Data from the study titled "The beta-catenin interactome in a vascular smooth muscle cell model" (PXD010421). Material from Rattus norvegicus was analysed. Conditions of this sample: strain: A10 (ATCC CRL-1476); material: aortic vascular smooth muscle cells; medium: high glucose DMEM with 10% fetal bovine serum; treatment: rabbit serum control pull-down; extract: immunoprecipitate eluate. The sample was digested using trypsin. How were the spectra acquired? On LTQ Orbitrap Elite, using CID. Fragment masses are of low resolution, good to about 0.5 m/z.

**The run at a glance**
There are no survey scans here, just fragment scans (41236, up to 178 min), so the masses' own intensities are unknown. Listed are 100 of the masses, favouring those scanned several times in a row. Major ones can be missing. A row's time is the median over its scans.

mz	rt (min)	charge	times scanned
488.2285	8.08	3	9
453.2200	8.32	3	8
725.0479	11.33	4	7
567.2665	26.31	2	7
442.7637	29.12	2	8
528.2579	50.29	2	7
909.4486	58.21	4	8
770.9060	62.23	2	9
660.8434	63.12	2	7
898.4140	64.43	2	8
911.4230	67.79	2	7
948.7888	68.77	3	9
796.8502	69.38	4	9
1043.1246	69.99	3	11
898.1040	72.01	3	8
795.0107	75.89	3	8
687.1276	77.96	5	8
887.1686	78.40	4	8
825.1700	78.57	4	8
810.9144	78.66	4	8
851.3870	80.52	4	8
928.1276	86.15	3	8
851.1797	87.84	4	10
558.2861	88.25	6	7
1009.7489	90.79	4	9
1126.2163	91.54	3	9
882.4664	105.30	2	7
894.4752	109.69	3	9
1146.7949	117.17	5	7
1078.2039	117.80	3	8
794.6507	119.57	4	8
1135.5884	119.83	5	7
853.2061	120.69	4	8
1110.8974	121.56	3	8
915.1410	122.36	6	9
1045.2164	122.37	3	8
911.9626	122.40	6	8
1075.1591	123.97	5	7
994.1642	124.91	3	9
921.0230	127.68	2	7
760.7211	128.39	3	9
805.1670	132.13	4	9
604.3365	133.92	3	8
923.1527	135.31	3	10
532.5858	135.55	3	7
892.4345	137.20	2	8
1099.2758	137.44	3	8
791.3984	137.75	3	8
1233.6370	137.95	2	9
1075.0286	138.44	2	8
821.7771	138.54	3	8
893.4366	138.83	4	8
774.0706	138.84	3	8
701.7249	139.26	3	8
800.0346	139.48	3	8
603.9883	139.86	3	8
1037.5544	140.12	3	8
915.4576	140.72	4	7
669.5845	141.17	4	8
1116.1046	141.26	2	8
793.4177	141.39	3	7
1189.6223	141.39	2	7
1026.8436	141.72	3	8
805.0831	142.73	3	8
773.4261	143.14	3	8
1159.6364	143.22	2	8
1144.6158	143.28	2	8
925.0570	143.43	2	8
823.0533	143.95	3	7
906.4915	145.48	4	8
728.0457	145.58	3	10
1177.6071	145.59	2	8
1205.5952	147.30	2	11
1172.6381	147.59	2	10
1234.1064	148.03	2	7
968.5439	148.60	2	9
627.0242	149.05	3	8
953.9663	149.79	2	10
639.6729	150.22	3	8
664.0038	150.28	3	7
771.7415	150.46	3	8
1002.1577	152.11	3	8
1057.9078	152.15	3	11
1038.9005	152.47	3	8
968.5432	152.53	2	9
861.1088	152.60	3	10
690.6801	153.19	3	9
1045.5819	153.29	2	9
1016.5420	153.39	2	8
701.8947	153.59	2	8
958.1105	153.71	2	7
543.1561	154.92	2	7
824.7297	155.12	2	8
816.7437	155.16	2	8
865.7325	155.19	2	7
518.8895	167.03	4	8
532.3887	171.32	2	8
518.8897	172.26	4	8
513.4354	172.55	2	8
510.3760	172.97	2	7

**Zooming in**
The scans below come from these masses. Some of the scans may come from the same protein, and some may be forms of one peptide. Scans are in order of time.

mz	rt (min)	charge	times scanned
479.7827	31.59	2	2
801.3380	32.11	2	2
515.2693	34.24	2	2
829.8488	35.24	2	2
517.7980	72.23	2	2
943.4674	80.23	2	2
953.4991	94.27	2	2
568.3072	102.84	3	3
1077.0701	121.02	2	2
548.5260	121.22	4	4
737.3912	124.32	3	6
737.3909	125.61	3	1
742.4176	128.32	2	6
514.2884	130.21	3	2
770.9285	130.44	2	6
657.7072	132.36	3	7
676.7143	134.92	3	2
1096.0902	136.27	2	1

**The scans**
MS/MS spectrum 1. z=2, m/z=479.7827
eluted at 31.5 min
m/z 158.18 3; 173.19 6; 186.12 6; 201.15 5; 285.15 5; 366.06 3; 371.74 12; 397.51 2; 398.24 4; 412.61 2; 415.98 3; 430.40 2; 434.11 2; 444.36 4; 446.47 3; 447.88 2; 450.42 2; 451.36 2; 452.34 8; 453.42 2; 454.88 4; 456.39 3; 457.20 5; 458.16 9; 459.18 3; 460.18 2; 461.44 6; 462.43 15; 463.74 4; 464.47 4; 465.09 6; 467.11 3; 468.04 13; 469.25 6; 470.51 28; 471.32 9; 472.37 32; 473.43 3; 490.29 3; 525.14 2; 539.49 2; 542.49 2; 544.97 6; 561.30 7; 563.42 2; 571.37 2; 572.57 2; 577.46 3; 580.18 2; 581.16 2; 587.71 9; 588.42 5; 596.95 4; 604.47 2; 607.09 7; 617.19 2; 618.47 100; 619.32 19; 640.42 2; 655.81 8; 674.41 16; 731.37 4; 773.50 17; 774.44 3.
Explained peaks: 773.50 (y_7+) | 674.41 (y_6+) | 561.30 (y_5+) | 186.12 (b_2+) | 285.15 (b_3+) | 398.24 (b_4+) | 490.29 (y_4+) | 158.18 (a_2+) | 774.44 (y_7+ M+1)
Plausible peptides:
#1 (+57.02)-GAVIATELK	0.60
From: Eukaryotic translation initiation factor 3 subunit D (Eif3d, Q6AYK8), if the peptide is right

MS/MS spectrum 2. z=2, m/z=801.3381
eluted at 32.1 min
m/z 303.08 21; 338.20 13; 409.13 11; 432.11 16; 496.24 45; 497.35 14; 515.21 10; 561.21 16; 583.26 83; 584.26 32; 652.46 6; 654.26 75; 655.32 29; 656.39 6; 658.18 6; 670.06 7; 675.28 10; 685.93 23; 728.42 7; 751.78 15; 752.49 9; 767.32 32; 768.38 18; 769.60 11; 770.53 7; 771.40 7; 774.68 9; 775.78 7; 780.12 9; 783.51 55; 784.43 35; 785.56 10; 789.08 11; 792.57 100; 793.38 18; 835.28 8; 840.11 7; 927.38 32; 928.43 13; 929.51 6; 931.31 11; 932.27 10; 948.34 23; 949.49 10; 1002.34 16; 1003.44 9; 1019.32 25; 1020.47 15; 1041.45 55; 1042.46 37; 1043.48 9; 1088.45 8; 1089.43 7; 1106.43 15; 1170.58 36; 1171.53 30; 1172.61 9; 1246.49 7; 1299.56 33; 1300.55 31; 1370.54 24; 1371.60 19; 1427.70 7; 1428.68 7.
Explained peaks: 792.57 (prec-H2O++) | 583.26 (y_5+) | 654.26 (y_6+) | 1041.45 (y_9+) | 496.24 (y_4+) | 1042.46 (y_9+ M+1) | 1170.58 (y_10+) | 1299.56 (y_11+) | 584.26 (y_5+ M+1) | 767.32 (y_7+) | 927.38 (y_8+) | 1300.55 (y_11+ M+1) | 1171.53 (y_10+ M+1) | 655.32 (y_6+ M+1) | 1019.32 (b_9+) | 1370.54 (y_12+) | 948.34 (b_8+) | 685.93 (y_12++) | 303.08 (b_3+) | 1371.60 (y_12+ M+1) | 768.38 (y_7+ M+1) | 432.11 (b_4+) | 561.21 (b_5+) | 1002.34 (b_9-NH3+) | 1020.47 (b_9+ M+1) | 1106.43 (b_10+) | 497.35 (y_4+ M+1) | 928.43 (y_8+ M+1) | 338.20 (y_2+) | 409.13 (y_3+) | 931.31 (b_8-NH3+) | 675.28 (b_6+) | 949.49 (b_8+ M+1) | 1003.44 (b_9-NH3+ M+1) | 1088.45 (b_10-H2O+) | 835.28 (b_7+) | 1427.70 (b_13+) | 1246.49 (b_12-H2O+) | 1428.68 (b_13+ M+1) | 658.18 (b_6-NH3+)
Plausible peptides:
#1 C(+57.02)AAEENC(+57.02)LASSAYR	0.99
From: Protein-lysine 6-oxidase (Lox, P16636)

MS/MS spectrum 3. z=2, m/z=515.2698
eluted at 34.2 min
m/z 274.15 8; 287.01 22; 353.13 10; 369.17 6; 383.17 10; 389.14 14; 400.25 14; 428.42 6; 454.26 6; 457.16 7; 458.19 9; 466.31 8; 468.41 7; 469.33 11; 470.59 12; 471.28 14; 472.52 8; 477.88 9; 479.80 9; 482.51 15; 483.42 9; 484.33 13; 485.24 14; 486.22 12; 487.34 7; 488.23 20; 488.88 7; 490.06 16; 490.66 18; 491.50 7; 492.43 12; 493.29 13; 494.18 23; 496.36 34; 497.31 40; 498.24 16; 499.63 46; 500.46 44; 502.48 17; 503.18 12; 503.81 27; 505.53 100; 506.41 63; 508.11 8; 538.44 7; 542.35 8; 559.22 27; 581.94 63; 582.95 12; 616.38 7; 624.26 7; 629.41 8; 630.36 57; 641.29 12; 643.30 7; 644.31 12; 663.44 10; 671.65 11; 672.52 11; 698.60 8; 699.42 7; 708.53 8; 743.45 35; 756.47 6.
Explained peaks: 630.36 (y_6+) | 743.45 (y_7+) | 559.22 (y_5+) | 287.01 (b_2+) | 488.23 (y_4+) | 389.14 (y_3+) | 471.28 (b_4+ or y_4-NH3+) | 400.25 (b_3+) | 641.29 (b_6+) | 383.17 (b_3-NH3+) | 274.15 (y_2+) | 542.35 (b_5+ or y_5-NH3+) | 624.26 (b_6-NH3+) | 454.26 (b_4-NH3+) | 756.47 (b_7+)
Plausible peptides:
#1 ND(+57.02)LAAVDVR	0.45
#2 (+57.02)-NDLAAVDVR	0.45
Positional isomers that this scan does not fully resolve.
From: Nucleolin (Ncl, P13383)

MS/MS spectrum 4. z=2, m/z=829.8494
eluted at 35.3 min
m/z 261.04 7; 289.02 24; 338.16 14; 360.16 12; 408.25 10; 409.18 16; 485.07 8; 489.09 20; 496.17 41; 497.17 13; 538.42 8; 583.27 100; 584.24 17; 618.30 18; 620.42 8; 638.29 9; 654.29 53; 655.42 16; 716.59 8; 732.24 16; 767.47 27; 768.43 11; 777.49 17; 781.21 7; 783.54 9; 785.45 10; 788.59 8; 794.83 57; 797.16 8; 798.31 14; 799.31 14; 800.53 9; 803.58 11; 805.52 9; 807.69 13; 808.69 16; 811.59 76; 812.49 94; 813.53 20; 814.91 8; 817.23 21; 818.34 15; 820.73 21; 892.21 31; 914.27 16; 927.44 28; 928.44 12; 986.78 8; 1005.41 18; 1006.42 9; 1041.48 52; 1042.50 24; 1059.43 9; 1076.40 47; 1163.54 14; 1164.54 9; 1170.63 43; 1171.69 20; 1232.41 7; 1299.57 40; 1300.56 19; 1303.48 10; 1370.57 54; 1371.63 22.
Against scan 2, this peptide measures about 57.02 Da heavier. Recurring here: scan 2's y_5+, y_6+, y_7+, y_8+, y_9+, y_10+, y_11+ and y_12+. Moved by the same mass: scan 2's b_3+ to 360.16, b_4+ to 489.09, b_5+ to 618.30, b_6+ to 732.24, b_7+ to 892.21.
Explained peaks: 583.27 (y_5+) | 1370.57 (y_12+) | 654.29 (y_6+) | 1041.48 (y_9+) | 1076.40 (b_9+) | 1170.63 (y_10+) | 496.17 (y_4+) | 1299.57 (y_11+) | 892.21 (b_7+) | 927.44 (y_8+) | 767.47 (y_7+) | 289.02 (b_2+) | 1042.50 (y_9+ M+1) | 1371.63 (y_12+ M+1) | 820.73 (prec-H2O++) | 1171.69 (y_10+ M+1) | 489.09 (b_4+) | 1300.56 (y_11+ M+1) | 1005.41 (b_8+) | 618.30 (b_5+) | 584.24 (y_5+ M+1) | 409.18 (y_3+) | 732.24 (b_6+) | 655.42 (y_6+ M+1) | 338.16 (y_2+) | 1163.54 (b_10+) | 497.17 (y_4+ M+1) | 360.16 (b_3+) | 928.44 (y_8+ M+1) | 768.43 (y_7+ M+1) | 1303.48 (b_12-H2O+) | 1006.42 (b_8+ M+1) | 1164.54 (b_10+ M+1) | 1059.43 (b_9-NH3+) | 261.04 (a_2+) | 1232.41 (b_11-H2O+)
Plausible peptides:
#1 (+57.02)-C(+57.02)AAEENC(+57.02)LASSAYR	0.75
From: Protein-lysine 6-oxidase (Lox, P16636), if the peptide is right

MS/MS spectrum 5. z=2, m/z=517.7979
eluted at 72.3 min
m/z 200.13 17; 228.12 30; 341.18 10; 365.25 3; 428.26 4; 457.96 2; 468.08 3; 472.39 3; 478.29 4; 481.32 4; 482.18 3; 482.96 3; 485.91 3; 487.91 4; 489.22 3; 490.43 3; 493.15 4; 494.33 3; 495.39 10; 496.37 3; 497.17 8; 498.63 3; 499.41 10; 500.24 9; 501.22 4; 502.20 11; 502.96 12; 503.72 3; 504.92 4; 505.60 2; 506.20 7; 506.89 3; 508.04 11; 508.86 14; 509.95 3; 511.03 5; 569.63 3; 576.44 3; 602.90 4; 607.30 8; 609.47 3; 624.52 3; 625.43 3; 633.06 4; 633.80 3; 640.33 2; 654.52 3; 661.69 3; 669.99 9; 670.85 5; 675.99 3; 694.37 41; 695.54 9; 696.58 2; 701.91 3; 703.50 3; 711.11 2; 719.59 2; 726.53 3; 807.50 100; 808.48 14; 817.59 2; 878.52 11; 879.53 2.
Explained peaks: 807.50 (y_7+) | 694.37 (y_6+) | 228.12 (b_2+) | 200.13 (a_2+ or y_2-H2O+) | 808.48 (y_7+ M+1) | 508.86 (prec-H2O++) | 878.52 (y_8+) | 341.18 (b_3+) | 695.54 (y_6+ M+1) | 607.30 (y_5+) | 478.29 (y_4+) | 428.26 (b_4+) | 365.25 (y_3+) | 879.53 (y_8+ M+1)
Plausible peptides:
#1 (+57.02)-VAISELFAK	0.70
From: Nucleolin (Ncl, P13383), if the peptide is right

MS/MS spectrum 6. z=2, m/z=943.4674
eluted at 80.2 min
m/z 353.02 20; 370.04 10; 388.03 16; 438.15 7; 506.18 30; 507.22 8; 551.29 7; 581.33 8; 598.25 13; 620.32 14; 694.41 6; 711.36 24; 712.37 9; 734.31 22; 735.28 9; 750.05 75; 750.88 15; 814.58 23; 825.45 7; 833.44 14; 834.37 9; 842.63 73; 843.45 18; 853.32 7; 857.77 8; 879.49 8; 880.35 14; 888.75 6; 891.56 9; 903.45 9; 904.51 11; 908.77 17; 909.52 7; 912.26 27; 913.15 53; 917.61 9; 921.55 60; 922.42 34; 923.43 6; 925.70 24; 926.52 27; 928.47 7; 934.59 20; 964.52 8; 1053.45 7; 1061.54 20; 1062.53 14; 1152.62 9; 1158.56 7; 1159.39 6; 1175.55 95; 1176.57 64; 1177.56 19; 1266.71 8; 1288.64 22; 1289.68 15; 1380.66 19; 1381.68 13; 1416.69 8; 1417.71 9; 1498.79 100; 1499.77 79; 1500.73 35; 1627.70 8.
Explained peaks: 1498.79 (y_13+) | 1175.55 (y_10+) | 1499.77 (y_13+ M+1) | 750.05 (y_13++) | 1176.57 (y_10+ M+1) | 921.55 (b_8-NH3+) | 922.42 (b_8-NH3+ M+1) | 506.18 (y_4+) | 711.36 (b_6+) | 814.58 (y_14++) | 1288.64 (y_11+) | 734.31 (y_6+) | 1061.54 (y_9+) | 934.59 (prec-H2O++) | 1380.66 (b_12+) | 388.03 (b_3+) | 1289.68 (y_11+ M+1) | 833.44 (y_7+) | 1062.53 (y_9+ M+1) | 620.32 (y_5+) | 1381.68 (b_12+ M+1) | 598.25 (b_5+) | 370.04 (b_3-H2O+) | 735.28 (y_6+ M+1) | 1152.62 (b_10+) | 712.37 (b_6+ M+1) | 834.37 (y_7+ M+1) | 507.22 (y_4+ M+1) | 1266.71 (b_11+) | 581.33 (b_5-NH3+) | 1627.70 (y_14+) | 1158.56 (y_10-NH3+) | 1053.45 (b_9+) | 825.45 (b_7+) | 694.41 (b_6-NH3+) | 1159.39 (y_10-NH3+ M+1)
Plausible peptides:
#1 (+57.02)-NSEPLINLDVNNPDFK	0.80
From: RNA transcription, translation and transport factor protein (Rtraf, Q6QI16), if the peptide is right

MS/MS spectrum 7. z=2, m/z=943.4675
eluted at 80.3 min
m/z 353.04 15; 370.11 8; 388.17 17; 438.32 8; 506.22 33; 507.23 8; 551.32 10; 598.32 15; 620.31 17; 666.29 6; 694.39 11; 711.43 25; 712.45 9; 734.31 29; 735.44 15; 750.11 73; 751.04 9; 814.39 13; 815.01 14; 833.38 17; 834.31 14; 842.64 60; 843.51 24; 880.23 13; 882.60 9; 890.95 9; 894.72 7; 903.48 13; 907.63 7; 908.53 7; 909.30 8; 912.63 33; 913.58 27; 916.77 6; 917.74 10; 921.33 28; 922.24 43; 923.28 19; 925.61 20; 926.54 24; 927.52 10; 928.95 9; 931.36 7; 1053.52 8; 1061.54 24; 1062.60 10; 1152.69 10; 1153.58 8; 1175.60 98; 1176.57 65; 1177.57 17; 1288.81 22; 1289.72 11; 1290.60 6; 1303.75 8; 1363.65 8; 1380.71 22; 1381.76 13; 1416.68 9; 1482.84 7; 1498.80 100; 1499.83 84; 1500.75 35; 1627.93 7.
Explained peaks: 1498.80 (y_13+) | 1175.60 (y_10+) | 1499.83 (y_13+ M+1) | 750.11 (y_13++) | 1176.57 (y_10+ M+1) | 506.22 (y_4+) | 734.31 (y_6+) | 711.43 (b_6+) | 1061.54 (y_9+) | 1288.81 (y_11+) | 1380.71 (b_12+) | 620.31 (y_5+) | 388.17 (b_3+) | 833.38 (y_7+) | 598.32 (b_5+) | 735.44 (y_6+ M+1) | 1381.76 (b_12+ M+1) | 814.39 (y_14++) | 694.39 (b_6-NH3+) | 1289.72 (y_11+ M+1) | 1152.69 (b_10+) | 1062.60 (y_9+ M+1) | 712.45 (b_6+ M+1) | 1363.65 (b_12-NH3+) | 370.11 (b_3-H2O+) | 507.23 (y_4+ M+1) | 1053.52 (b_9+) | 1153.58 (b_10+ M+1) | 1627.93 (y_14+) | 931.36 (y_8-NH3+)
Plausible peptides:
#1 (+57.02)-NSEPLINLDVNNPDFK	0.70
From: RNA transcription, translation and transport factor protein (Rtraf, Q6QI16), if the peptide is right

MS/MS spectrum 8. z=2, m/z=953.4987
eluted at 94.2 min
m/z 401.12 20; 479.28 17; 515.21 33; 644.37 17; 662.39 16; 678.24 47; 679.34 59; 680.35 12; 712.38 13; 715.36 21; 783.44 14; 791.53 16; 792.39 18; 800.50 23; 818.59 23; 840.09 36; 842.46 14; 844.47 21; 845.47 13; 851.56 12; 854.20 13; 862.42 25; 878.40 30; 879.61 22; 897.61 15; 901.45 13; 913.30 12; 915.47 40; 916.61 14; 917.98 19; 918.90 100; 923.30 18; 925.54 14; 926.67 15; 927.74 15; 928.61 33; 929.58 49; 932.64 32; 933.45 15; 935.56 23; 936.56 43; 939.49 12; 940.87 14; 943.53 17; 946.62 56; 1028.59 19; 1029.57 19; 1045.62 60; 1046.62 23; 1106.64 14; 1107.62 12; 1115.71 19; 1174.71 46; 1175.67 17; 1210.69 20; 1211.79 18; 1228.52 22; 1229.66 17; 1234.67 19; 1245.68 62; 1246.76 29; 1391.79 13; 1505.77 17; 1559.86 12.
Explained peaks: 678.24 (y_5+) | 915.47 (b_8+) | 515.21 (y_4+) | 878.40 (y_7+) | 800.50 (b_7+) | 1228.52 (b_11+) | 401.12 (y_3+) | 1210.69 (b_11-H2O+) | 1234.67 (y_10+) | 1028.59 (b_9+) | 1211.79 (b_11-H2O+ M+1) | 1505.77 (b_13+) | 1229.66 (b_11+ M+1) | 644.37 (a_6+) | 1106.64 (y_9+) | 916.61 (b_8+ M+1) | 783.44 (b_7-NH3+) | 1391.79 (b_12+) | 1107.62 (y_9+ M+1)
Plausible peptides:
#1 (+57.02)-ITISSLQDLSIYNPER	0.70
From: Insulin-like growth factor 2 mRNA-binding protein 2 (Igf2bp2, A6JS60), if the peptide is right

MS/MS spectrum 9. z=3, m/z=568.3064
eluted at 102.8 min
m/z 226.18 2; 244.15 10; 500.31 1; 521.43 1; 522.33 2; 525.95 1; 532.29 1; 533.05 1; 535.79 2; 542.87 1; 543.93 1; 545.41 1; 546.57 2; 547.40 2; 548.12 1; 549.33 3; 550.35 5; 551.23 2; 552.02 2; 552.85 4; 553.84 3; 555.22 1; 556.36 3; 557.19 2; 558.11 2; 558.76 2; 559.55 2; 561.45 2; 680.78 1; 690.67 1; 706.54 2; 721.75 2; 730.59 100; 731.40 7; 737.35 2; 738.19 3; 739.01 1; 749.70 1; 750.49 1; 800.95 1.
Explained peaks: -
Plausible peptides: no reliable match

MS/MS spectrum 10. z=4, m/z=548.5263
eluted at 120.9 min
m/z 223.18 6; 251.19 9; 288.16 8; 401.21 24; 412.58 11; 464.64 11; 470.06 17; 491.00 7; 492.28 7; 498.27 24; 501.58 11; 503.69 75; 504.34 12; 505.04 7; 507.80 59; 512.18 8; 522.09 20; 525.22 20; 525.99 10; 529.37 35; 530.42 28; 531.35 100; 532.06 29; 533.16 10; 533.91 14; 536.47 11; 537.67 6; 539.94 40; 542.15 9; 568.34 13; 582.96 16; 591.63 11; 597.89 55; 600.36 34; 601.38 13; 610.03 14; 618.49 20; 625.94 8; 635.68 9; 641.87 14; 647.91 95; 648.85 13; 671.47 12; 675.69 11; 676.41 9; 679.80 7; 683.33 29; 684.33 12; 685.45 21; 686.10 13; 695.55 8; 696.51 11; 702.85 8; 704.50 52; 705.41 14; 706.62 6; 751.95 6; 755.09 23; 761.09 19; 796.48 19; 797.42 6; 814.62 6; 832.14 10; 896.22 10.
Explained peaks: 704.50 (y_13++) | 529.37 (y_4+) | 600.36 (y_5+) | 683.33 (b_6+) | 401.21 (y_3+) | 755.09 (y_14++) | 618.49 (y_11++) | 796.48 (b_15++) | 761.09 (b_14++) | 582.96 (y_10++) | 601.38 (y_5+ M+1) | 568.34 (b_5+) | 671.47 (y_6+) | 684.33 (b_6+ M+1) | 832.14 (b_16++) | 896.22 (b_17++) | 251.19 (b_2+) | 288.16 (y_2+) | 223.18 (a_2+) | 751.95 (b_14-H2O++)
Plausible peptides:
#1 HILGFDTGDAVLNEAAQILR, carrying a calcium ion in place of two protons (+37.947 Da) at an undetermined site	0.90
From: RNA transcription, translation and transport factor protein (Rtraf, Q6QI16)

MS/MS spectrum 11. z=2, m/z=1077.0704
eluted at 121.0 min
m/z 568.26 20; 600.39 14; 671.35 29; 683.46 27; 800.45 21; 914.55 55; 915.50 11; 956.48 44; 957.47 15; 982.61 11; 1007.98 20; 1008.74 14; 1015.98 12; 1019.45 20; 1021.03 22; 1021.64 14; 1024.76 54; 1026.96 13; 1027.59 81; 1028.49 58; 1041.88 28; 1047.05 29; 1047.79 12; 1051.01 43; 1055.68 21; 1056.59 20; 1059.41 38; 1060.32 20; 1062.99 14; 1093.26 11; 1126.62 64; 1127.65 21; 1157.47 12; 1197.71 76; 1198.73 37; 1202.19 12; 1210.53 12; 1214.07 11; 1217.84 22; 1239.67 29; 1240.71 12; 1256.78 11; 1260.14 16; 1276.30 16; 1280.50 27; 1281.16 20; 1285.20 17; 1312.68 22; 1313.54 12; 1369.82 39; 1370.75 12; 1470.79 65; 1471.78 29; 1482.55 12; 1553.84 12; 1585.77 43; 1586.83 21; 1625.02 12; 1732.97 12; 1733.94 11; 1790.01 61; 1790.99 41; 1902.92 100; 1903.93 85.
Against scan 10, this peptide measures about 37.95 Da lighter. The peaks in common include that scan's b_5+, b_6+, y_5+ and y_6+.
Explained peaks: 1902.92 (y_18+) | 1903.93 (y_18+ M+1) | 1027.59 (y_9+ or b_10+) | 1197.71 (y_11+) | 1470.79 (y_14+) | 1126.62 (y_10+ or b_11+) | 1790.01 (y_17+) | 914.55 (y_8+) | 956.48 (b_9+) | 1585.77 (y_15+) | 1790.99 (y_17+ M+1) | 1369.82 (y_13+) | 1198.73 (y_11+ M+1) | 1471.78 (y_14+ M+1) | 671.35 (y_6+) | 1239.67 (b_12+) | 683.46 (b_6+) | 1312.68 (y_12+) | 1586.83 (y_15+ M+1) | 800.45 (y_7+) | 568.26 (b_5+) | 957.47 (b_9+ M+1) | 600.39 (y_5+) | 1313.54 (y_12+ M+1) | 1625.02 (b_16+) | 1240.71 (b_12+ M+1) | 1732.97 (y_16+) | 1553.84 (b_15+) | 1482.55 (b_14+) | 1370.75 (y_13+ M+1) | 1733.94 (y_16+ M+1) | 915.50 (y_8+ M+1)
Plausible peptides:
#1 HILGFDTGDAVLNEAAQILR	0.99
From: RNA transcription, translation and transport factor protein (Rtraf, Q6QI16)

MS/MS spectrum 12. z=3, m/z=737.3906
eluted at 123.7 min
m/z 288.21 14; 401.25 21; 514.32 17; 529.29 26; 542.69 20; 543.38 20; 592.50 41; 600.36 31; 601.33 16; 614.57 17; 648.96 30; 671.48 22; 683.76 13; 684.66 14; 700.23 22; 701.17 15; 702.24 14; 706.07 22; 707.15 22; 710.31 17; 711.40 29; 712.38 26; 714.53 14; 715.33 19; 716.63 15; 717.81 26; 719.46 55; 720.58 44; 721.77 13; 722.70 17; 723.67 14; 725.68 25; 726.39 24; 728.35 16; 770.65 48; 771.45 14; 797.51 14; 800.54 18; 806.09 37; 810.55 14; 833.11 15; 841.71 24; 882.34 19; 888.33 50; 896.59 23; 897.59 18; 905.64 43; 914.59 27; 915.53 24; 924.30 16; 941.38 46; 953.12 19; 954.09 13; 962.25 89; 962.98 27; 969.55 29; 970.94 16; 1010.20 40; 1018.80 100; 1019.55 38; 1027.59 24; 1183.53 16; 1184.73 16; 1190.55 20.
Compared with scan 11, this peptide measures about 57.02 Da heavier. The peaks in common include that scan's y_5+, y_6+, y_7+ and y_8+.
Explained peaks: 1018.80 (b_19++) | 962.25 (b_18++) | 770.65 (b_14++) | 905.64 (b_17++) | 592.50 (b_11++) | 806.09 (b_15++) | 600.36 (y_5+) | 648.96 (b_12++) | 914.59 (y_8+) | 529.29 (y_4+) | 1027.59 (y_9+) | 896.59 (b_17-H2O++ or y_8-H2O+) | 671.48 (y_6+) | 706.07 (b_13++) | 401.25 (y_3+) | 542.69 (b_10++) | 953.12 (b_18-H2O++) | 800.54 (y_7+) | 514.32 (y_9++) | 601.33 (y_5+ M+1) | 1183.53 (b_11+) | 288.21 (y_2+)
Plausible peptides:
#1 (+57.02)-HILGFDTGDAVLNEAAQILR	0.50
#2 H(+57.02)ILGFDTGDAVLNEAAQILR	0.10
#3 HILGFDTGD(+57.02)AVLNEAAQILR	0.05
Positional isomers that this scan does not fully resolve.
From: RNA transcription, translation and transport factor protein (Rtraf, Q6QI16), if the peptide is right

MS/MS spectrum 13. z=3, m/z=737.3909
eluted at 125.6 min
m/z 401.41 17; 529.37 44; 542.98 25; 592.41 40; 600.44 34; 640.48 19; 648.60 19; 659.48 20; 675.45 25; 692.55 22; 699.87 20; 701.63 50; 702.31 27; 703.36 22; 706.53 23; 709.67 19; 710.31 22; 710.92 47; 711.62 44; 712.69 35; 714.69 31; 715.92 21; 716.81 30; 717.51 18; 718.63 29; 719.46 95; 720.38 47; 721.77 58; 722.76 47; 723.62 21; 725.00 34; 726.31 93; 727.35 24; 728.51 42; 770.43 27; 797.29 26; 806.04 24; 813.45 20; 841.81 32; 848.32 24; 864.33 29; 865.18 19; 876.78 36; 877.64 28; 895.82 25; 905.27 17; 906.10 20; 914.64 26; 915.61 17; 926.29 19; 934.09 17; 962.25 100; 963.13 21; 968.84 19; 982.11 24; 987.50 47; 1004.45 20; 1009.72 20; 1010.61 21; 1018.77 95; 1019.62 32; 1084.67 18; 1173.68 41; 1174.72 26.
Relative to scan 10, this peptide measures about 19.07 Da heavier. Shared peaks include scan 10's y_3+, y_4+ and y_5+. Shifted by that mass, divided by the ion's charge: that scan's b_14++ to 770.43, b_15++ to 806.04, b_16++ to 841.81.
Explained peaks: 962.25 (b_18++) | 1018.77 (b_19++) | 529.37 (y_4+) | 592.41 (b_11++) | 600.44 (y_5+) | 841.81 (b_16++) | 770.43 (b_14++) | 914.64 (y_8+) | 542.98 (b_10++) | 895.82 (y_17++) | 806.04 (b_15++) | 1009.72 (b_19-H2O++ or y_9-H2O+) | 1084.67 (b_10+) | 915.61 (y_8+ M+1) | 401.41 (y_3+)
Plausible peptides:
#1 (+57.02)-HILGFDTGDAVLNEAAQILR	0.70
From: RNA transcription, translation and transport factor protein (Rtraf, Q6QI16), if the peptide is right

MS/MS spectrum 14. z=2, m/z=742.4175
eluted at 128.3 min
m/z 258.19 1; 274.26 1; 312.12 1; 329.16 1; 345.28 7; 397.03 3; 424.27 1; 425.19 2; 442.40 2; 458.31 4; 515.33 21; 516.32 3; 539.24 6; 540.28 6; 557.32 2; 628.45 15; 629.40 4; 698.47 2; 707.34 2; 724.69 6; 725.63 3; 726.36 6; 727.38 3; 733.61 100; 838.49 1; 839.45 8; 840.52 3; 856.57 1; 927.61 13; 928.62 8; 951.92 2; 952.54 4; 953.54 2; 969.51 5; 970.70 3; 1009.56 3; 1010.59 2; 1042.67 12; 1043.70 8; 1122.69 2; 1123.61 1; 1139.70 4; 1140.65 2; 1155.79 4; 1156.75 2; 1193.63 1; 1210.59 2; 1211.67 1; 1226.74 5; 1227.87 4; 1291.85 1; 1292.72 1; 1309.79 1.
Explained peaks: 733.61 (prec-H2O++) | 515.33 (y_5+) | 628.45 (y_6+) | 927.61 (y_8+) | 1042.67 (y_9+) | 1043.70 (y_9+ M+1) | 839.45 (b_7-NH3+) | 928.62 (y_8+ M+1) | 345.28 (y_3+) | 540.28 (b_5-NH3+) | 539.24 (b_5-H2O+) | 726.36 (b_6-NH3+) | 1226.74 (y_11+) | 969.51 (b_8+) | 952.54 (b_8-NH3+) | 1139.70 (b_10+) | 1227.87 (y_11+ M+1) | 458.31 (y_4+) | 1155.79 (y_10+) | 629.40 (y_6+ M+1) | 516.32 (y_5+ M+1) | 1009.56 (b_9-NH3+) | 970.70 (b_8+ M+1) | 727.38 (b_6-NH3+ M+1) | 840.52 (b_7-NH3+ M+1) | 953.54 (b_8-NH3+ M+1) | 1122.69 (b_10-NH3+) | 442.40 (b_4+) | 1156.75 (y_10+ M+1) | 557.32 (b_5+) | 425.19 (b_4-NH3+) | 1010.59 (b_9-NH3+ M+1) | 1140.65 (b_10+ M+1) | 274.26 (y_2+) | 1309.79 (b_12+) | 1123.61 (b_10-NH3+ M+1) | 424.27 (b_4-H2O+) | 312.12 (b_3-NH3+)
Plausible peptides:
#1 QEAIDWLLGLAVR	0.99
From: RNA transcription, translation and transport factor protein (Rtraf, Q6QI16)

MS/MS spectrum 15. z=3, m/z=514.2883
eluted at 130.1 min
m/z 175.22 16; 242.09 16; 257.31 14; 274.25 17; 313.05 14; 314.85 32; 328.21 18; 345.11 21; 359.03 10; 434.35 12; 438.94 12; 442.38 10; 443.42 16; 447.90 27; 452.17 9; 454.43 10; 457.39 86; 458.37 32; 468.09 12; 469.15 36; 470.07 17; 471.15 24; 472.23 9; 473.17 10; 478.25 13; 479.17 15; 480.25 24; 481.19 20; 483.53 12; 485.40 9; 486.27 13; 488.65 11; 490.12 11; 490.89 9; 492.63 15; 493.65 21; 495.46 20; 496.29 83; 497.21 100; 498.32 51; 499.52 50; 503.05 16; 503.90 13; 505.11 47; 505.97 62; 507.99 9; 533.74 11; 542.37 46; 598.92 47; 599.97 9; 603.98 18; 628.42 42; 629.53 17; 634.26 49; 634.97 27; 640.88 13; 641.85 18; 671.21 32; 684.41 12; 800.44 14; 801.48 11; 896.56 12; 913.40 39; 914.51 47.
Compared with scan 14, this peptide measures about 57.02 Da heavier. Recurring here: scan 14's y_2+, y_3+ and y_6+.
Explained peaks: 497.21 (y_5-H2O+) | 457.39 (b_7++) | 634.26 (b_11++) | 598.92 (b_10++) | 542.37 (b_9++) | 628.42 (y_6+) | 913.40 (b_7+) | 314.85 (y_6++) | 345.11 (y_3+) | 328.21 (y_3-NH3+) | 629.53 (y_6+ M+1) | 274.25 (y_2+) | 175.22 (y_1+) | 800.44 (b_6+)
Plausible peptides:
#1 (+57.02)-QEAIDWLLGLAVR	0.70
From: RNA transcription, translation and transport factor protein (Rtraf, Q6QI16), if the peptide is right

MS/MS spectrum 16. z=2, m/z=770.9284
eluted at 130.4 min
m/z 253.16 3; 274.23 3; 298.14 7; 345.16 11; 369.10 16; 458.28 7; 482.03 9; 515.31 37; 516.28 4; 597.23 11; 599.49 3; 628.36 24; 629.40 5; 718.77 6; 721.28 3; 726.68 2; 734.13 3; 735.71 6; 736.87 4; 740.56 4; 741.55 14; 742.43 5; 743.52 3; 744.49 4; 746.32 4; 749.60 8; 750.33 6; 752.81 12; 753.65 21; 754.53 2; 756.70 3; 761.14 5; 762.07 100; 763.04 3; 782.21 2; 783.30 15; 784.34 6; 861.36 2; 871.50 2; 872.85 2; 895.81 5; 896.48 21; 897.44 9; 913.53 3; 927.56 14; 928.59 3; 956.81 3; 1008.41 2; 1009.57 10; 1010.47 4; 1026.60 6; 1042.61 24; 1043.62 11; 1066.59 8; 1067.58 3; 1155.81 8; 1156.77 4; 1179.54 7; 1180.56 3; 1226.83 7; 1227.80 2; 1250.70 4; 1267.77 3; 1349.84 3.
Against scan 14, the neutral mass is about 57.02 Da heavier. The peaks in common include scan 14's y_3+, y_4+, y_5+, y_6+, y_8+, y_9+, y_10+ and y_11+. Shifted by that mass: that scan's b_8+ to 1026.60.
Explained peaks: 762.07 (prec-H2O++) | 515.31 (y_5+) | 628.36 (y_6+) | 1042.61 (y_9+) | 896.48 (b_7-NH3+) | 369.10 (b_3-NH3+) | 783.30 (b_6-NH3+) | 927.56 (y_8+) | 741.55 (y_7+) | 1043.62 (y_9+ M+1) | 345.16 (y_3+) | 597.23 (b_5-NH3+) | 1009.57 (b_8-NH3+) | 897.44 (b_7-NH3+ M+1) | 482.03 (b_4-NH3+) | 1155.81 (y_10+) | 1066.59 (b_9-NH3+) | 458.28 (y_4+) | 1226.83 (y_11+) | 1179.54 (b_10-NH3+) | 298.14 (b_2-NH3+) | 1026.60 (b_8+) | 784.34 (b_6-NH3+ M+1) | 742.43 (y_7+ M+1) | 629.40 (y_6+ M+1) | 516.28 (y_5+ M+1) | 1010.47 (b_8-NH3+ M+1) | 1156.77 (y_10+ M+1) | 1250.70 (b_11-NH3+) | 1267.77 (b_11+) | 928.59 (y_8+ M+1) | 913.53 (b_7+) | 274.23 (y_2+) | 1180.56 (b_10-NH3+ M+1) | 1067.58 (b_9-NH3+ M+1) | 1349.84 (b_12-NH3+) | 1008.41 (b_8-H2O+) | 782.21 (b_6-H2O+) | 1227.80 (y_11+ M+1)
Plausible peptides:
#1 QE(+57.02)AIDWLLGLAVR	0.55
#2 (+57.02)-QEAIDWLLGLAVR	0.05
Positional isomers that this scan does not fully resolve.
From: RNA transcription, translation and transport factor protein (Rtraf, Q6QI16), if the peptide is right

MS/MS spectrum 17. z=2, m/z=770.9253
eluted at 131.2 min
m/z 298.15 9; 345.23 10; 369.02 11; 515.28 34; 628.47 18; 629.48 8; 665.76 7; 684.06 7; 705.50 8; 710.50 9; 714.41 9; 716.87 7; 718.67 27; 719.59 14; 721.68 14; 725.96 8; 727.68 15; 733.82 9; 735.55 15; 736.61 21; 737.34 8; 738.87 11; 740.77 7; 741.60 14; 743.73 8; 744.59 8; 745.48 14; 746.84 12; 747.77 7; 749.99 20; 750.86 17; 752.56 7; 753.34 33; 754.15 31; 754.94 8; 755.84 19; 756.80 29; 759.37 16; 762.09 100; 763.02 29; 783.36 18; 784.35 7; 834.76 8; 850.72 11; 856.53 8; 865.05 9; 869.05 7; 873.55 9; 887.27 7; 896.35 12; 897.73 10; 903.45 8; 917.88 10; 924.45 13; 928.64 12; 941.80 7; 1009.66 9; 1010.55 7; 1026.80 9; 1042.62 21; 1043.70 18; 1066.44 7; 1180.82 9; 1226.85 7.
Compared with scan 14, this peptide measures about 57.02 Da heavier. The peaks in common include scan 14's y_3+, y_5+, y_6+, y_9+ and y_11+.
Explained peaks: 762.09 (prec-H2O++) | 515.28 (y_5+) | 1042.62 (y_9+) | 628.47 (y_6+) | 783.36 (b_6-NH3+) | 741.60 (y_7+) | 896.35 (b_7-NH3+) | 369.02 (b_3-NH3+) | 345.23 (y_3+) | 1009.66 (b_8-NH3+) | 298.15 (b_2-NH3+) | 629.48 (y_6+ M+1) | 784.35 (b_6-NH3+ M+1) | 1066.44 (b_9-NH3+) | 1010.55 (b_8-NH3+ M+1) | 1226.85 (y_11+)
Plausible peptides:
#1 (+57.02)-QEAIDWLLGLAVR	0.50
#2 QE(+57.02)AIDWLLGLAVR	0.20
Positional isomers that this scan does not fully resolve.
From: RNA transcription, translation and transport factor protein (Rtraf, Q6QI16), if the peptide is right

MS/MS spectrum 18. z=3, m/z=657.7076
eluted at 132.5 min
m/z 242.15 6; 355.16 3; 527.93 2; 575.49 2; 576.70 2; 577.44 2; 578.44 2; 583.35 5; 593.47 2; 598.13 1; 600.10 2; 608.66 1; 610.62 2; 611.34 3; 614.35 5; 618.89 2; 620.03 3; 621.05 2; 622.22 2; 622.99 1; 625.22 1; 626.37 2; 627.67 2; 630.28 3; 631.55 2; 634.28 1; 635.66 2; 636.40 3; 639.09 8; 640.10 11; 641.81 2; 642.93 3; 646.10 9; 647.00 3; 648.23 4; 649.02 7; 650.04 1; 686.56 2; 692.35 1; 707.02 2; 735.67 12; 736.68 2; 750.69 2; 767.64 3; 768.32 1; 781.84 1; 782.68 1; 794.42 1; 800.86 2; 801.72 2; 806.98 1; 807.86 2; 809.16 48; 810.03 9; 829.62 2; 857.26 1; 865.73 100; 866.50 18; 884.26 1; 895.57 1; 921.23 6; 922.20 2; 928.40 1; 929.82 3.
Explained peaks: 865.73 (y_15++) | 809.16 (y_14++) | 735.67 (y_13++) | 583.35 (y_5+) | 929.82 (y_16++) | 611.34 (y_11++) | 355.16 (b_3+)
Plausible peptides:
#1 LQIFFTNVIQALGEHLK	0.99
From: Cyclin-C (Ccnc, A0A8I6A408)

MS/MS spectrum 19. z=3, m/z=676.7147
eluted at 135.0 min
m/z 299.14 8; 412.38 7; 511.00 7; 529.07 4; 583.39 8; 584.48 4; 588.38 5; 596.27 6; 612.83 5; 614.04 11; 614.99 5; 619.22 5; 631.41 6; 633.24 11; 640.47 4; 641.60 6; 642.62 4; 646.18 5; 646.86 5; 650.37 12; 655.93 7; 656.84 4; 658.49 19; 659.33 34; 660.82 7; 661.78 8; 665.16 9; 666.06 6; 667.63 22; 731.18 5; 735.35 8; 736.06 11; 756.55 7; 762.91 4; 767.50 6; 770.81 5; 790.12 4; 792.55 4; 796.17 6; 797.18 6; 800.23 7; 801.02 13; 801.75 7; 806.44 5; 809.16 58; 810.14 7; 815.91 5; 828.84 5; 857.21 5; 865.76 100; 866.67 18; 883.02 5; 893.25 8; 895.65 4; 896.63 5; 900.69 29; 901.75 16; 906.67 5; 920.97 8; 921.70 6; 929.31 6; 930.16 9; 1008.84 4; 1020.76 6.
Relative to scan 18, this peptide measures about 57.02 Da heavier. Recurring here: that scan's y_5+, y_13++, y_14++ and y_15++. Shifted by that mass: that scan's b_3+ to 412.38.
Explained peaks: 865.76 (y_15++) | 809.16 (y_14++) | 735.35 (y_13++) | 661.78 (y_12++) | 299.14 (b_2+) | 583.39 (y_5+) | 412.38 (b_3+) | 767.50 (y_7+) | 895.65 (y_8+)
Plausible peptides:
#1 (+57.02)-LQIFFTNVIQALGEHLK	0.80
From: Cyclin-C (Ccnc, A0A8I6A408), if the peptide is right

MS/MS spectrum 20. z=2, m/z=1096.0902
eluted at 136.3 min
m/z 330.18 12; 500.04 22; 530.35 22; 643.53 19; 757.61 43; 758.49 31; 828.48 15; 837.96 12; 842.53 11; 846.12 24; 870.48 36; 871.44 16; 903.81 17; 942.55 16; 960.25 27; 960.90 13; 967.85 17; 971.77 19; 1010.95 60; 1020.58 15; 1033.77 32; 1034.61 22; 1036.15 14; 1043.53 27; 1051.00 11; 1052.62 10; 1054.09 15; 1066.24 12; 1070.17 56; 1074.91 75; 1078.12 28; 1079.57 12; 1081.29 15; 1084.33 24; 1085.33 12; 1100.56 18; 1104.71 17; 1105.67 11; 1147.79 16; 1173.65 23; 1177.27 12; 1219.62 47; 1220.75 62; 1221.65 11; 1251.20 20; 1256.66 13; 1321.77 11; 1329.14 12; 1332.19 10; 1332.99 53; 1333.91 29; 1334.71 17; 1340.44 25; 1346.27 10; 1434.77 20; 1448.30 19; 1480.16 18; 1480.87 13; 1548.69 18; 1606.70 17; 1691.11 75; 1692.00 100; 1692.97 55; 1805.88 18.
Explained peaks: 1692.00 (y_15+) | 1010.95 (y_18++) | 1692.97 (y_15+ M+1) | 1332.99 (y_12+) | 1219.62 (y_11+) | 757.61 (y_7+) | 870.48 (y_8+) | 1033.77 (y_9+) | 1333.91 (y_12+ M+1) | 1034.61 (y_9+ M+1) | 530.35 (y_5+) | 1434.77 (b_13+) | 643.53 (y_6+) | 1548.69 (b_14+) | 1104.71 (y_10+) | 871.44 (y_8+ M+1) | 960.90 (y_17++) | 842.53 (b_8-NH3+) | 1321.77 (b_12+) | 1105.67 (y_10+ M+1)
Plausible peptides:
#1 AVTLDPN(+0.98)FLDAYINLGNVLK	0.75
From: UDP-N-acetylglucosamine--peptide N-acetylglucosaminyltransferase 110 kDa subunit (Ogt, P56558), if the peptide is right

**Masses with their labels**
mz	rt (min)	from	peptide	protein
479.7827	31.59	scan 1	(+57.02)-GAVIATELK (uncertain)	Eif3d, if the peptide is right
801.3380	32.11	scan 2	C(+57.02)AAEENC(+57.02)LASSAYR	Lox
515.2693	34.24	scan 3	ND(+57.02)LAAVDVR (site uncertain)	Ncl
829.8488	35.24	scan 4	(+57.02)-C(+57.02)AAEENC(+57.02)LASSAYR (uncertain)	Lox, if the peptide is right
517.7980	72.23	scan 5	(+57.02)-VAISELFAK (uncertain)	Ncl, if the peptide is right
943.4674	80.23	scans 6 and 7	(+57.02)-NSEPLINLDVNNPDFK (uncertain)	Rtraf, if the peptide is right
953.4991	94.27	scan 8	(+57.02)-ITISSLQDLSIYNPER (uncertain)	Igf2bp2, if the peptide is right
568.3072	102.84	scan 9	unknown	-
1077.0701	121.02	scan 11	HILGFDTGDAVLNEAAQILR	Rtraf
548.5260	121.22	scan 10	HILGFDTGDAVLNEAAQILR with a calcium ion in place of two protons (+37.947 Da); the site is not settled	Rtraf
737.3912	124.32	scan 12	(+57.02)-HILGFDTGDAVLNEAAQILR (uncertain)	Rtraf, if the peptide is right
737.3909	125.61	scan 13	(+57.02)-HILGFDTGDAVLNEAAQILR (uncertain)	Rtraf, if the peptide is right
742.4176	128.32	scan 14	QEAIDWLLGLAVR	Rtraf
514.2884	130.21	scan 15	(+57.02)-QEAIDWLLGLAVR (uncertain)	Rtraf, if the peptide is right
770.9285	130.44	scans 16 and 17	QE(+57.02)AIDWLLGLAVR (uncertain)	Rtraf, if the peptide is right
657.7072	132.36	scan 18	LQIFFTNVIQALGEHLK	Ccnc
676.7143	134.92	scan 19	(+57.02)-LQIFFTNVIQALGEHLK (uncertain)	Ccnc, if the peptide is right
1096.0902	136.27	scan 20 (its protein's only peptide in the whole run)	AVTLDPN(+0.98)FLDAYINLGNVLK (uncertain)	Ogt, if the peptide is right (rests on one peptide)

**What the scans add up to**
- Scans 10, 11 and 14: 2 peptides of RNA transcription, translation and transport factor protein (Rtraf, Q6QI16). These scans cover residues 111-123 and 238-257 of its 296 residues. Scans 6, 7, 12, 13, 15, 16 and 17 may belong here too.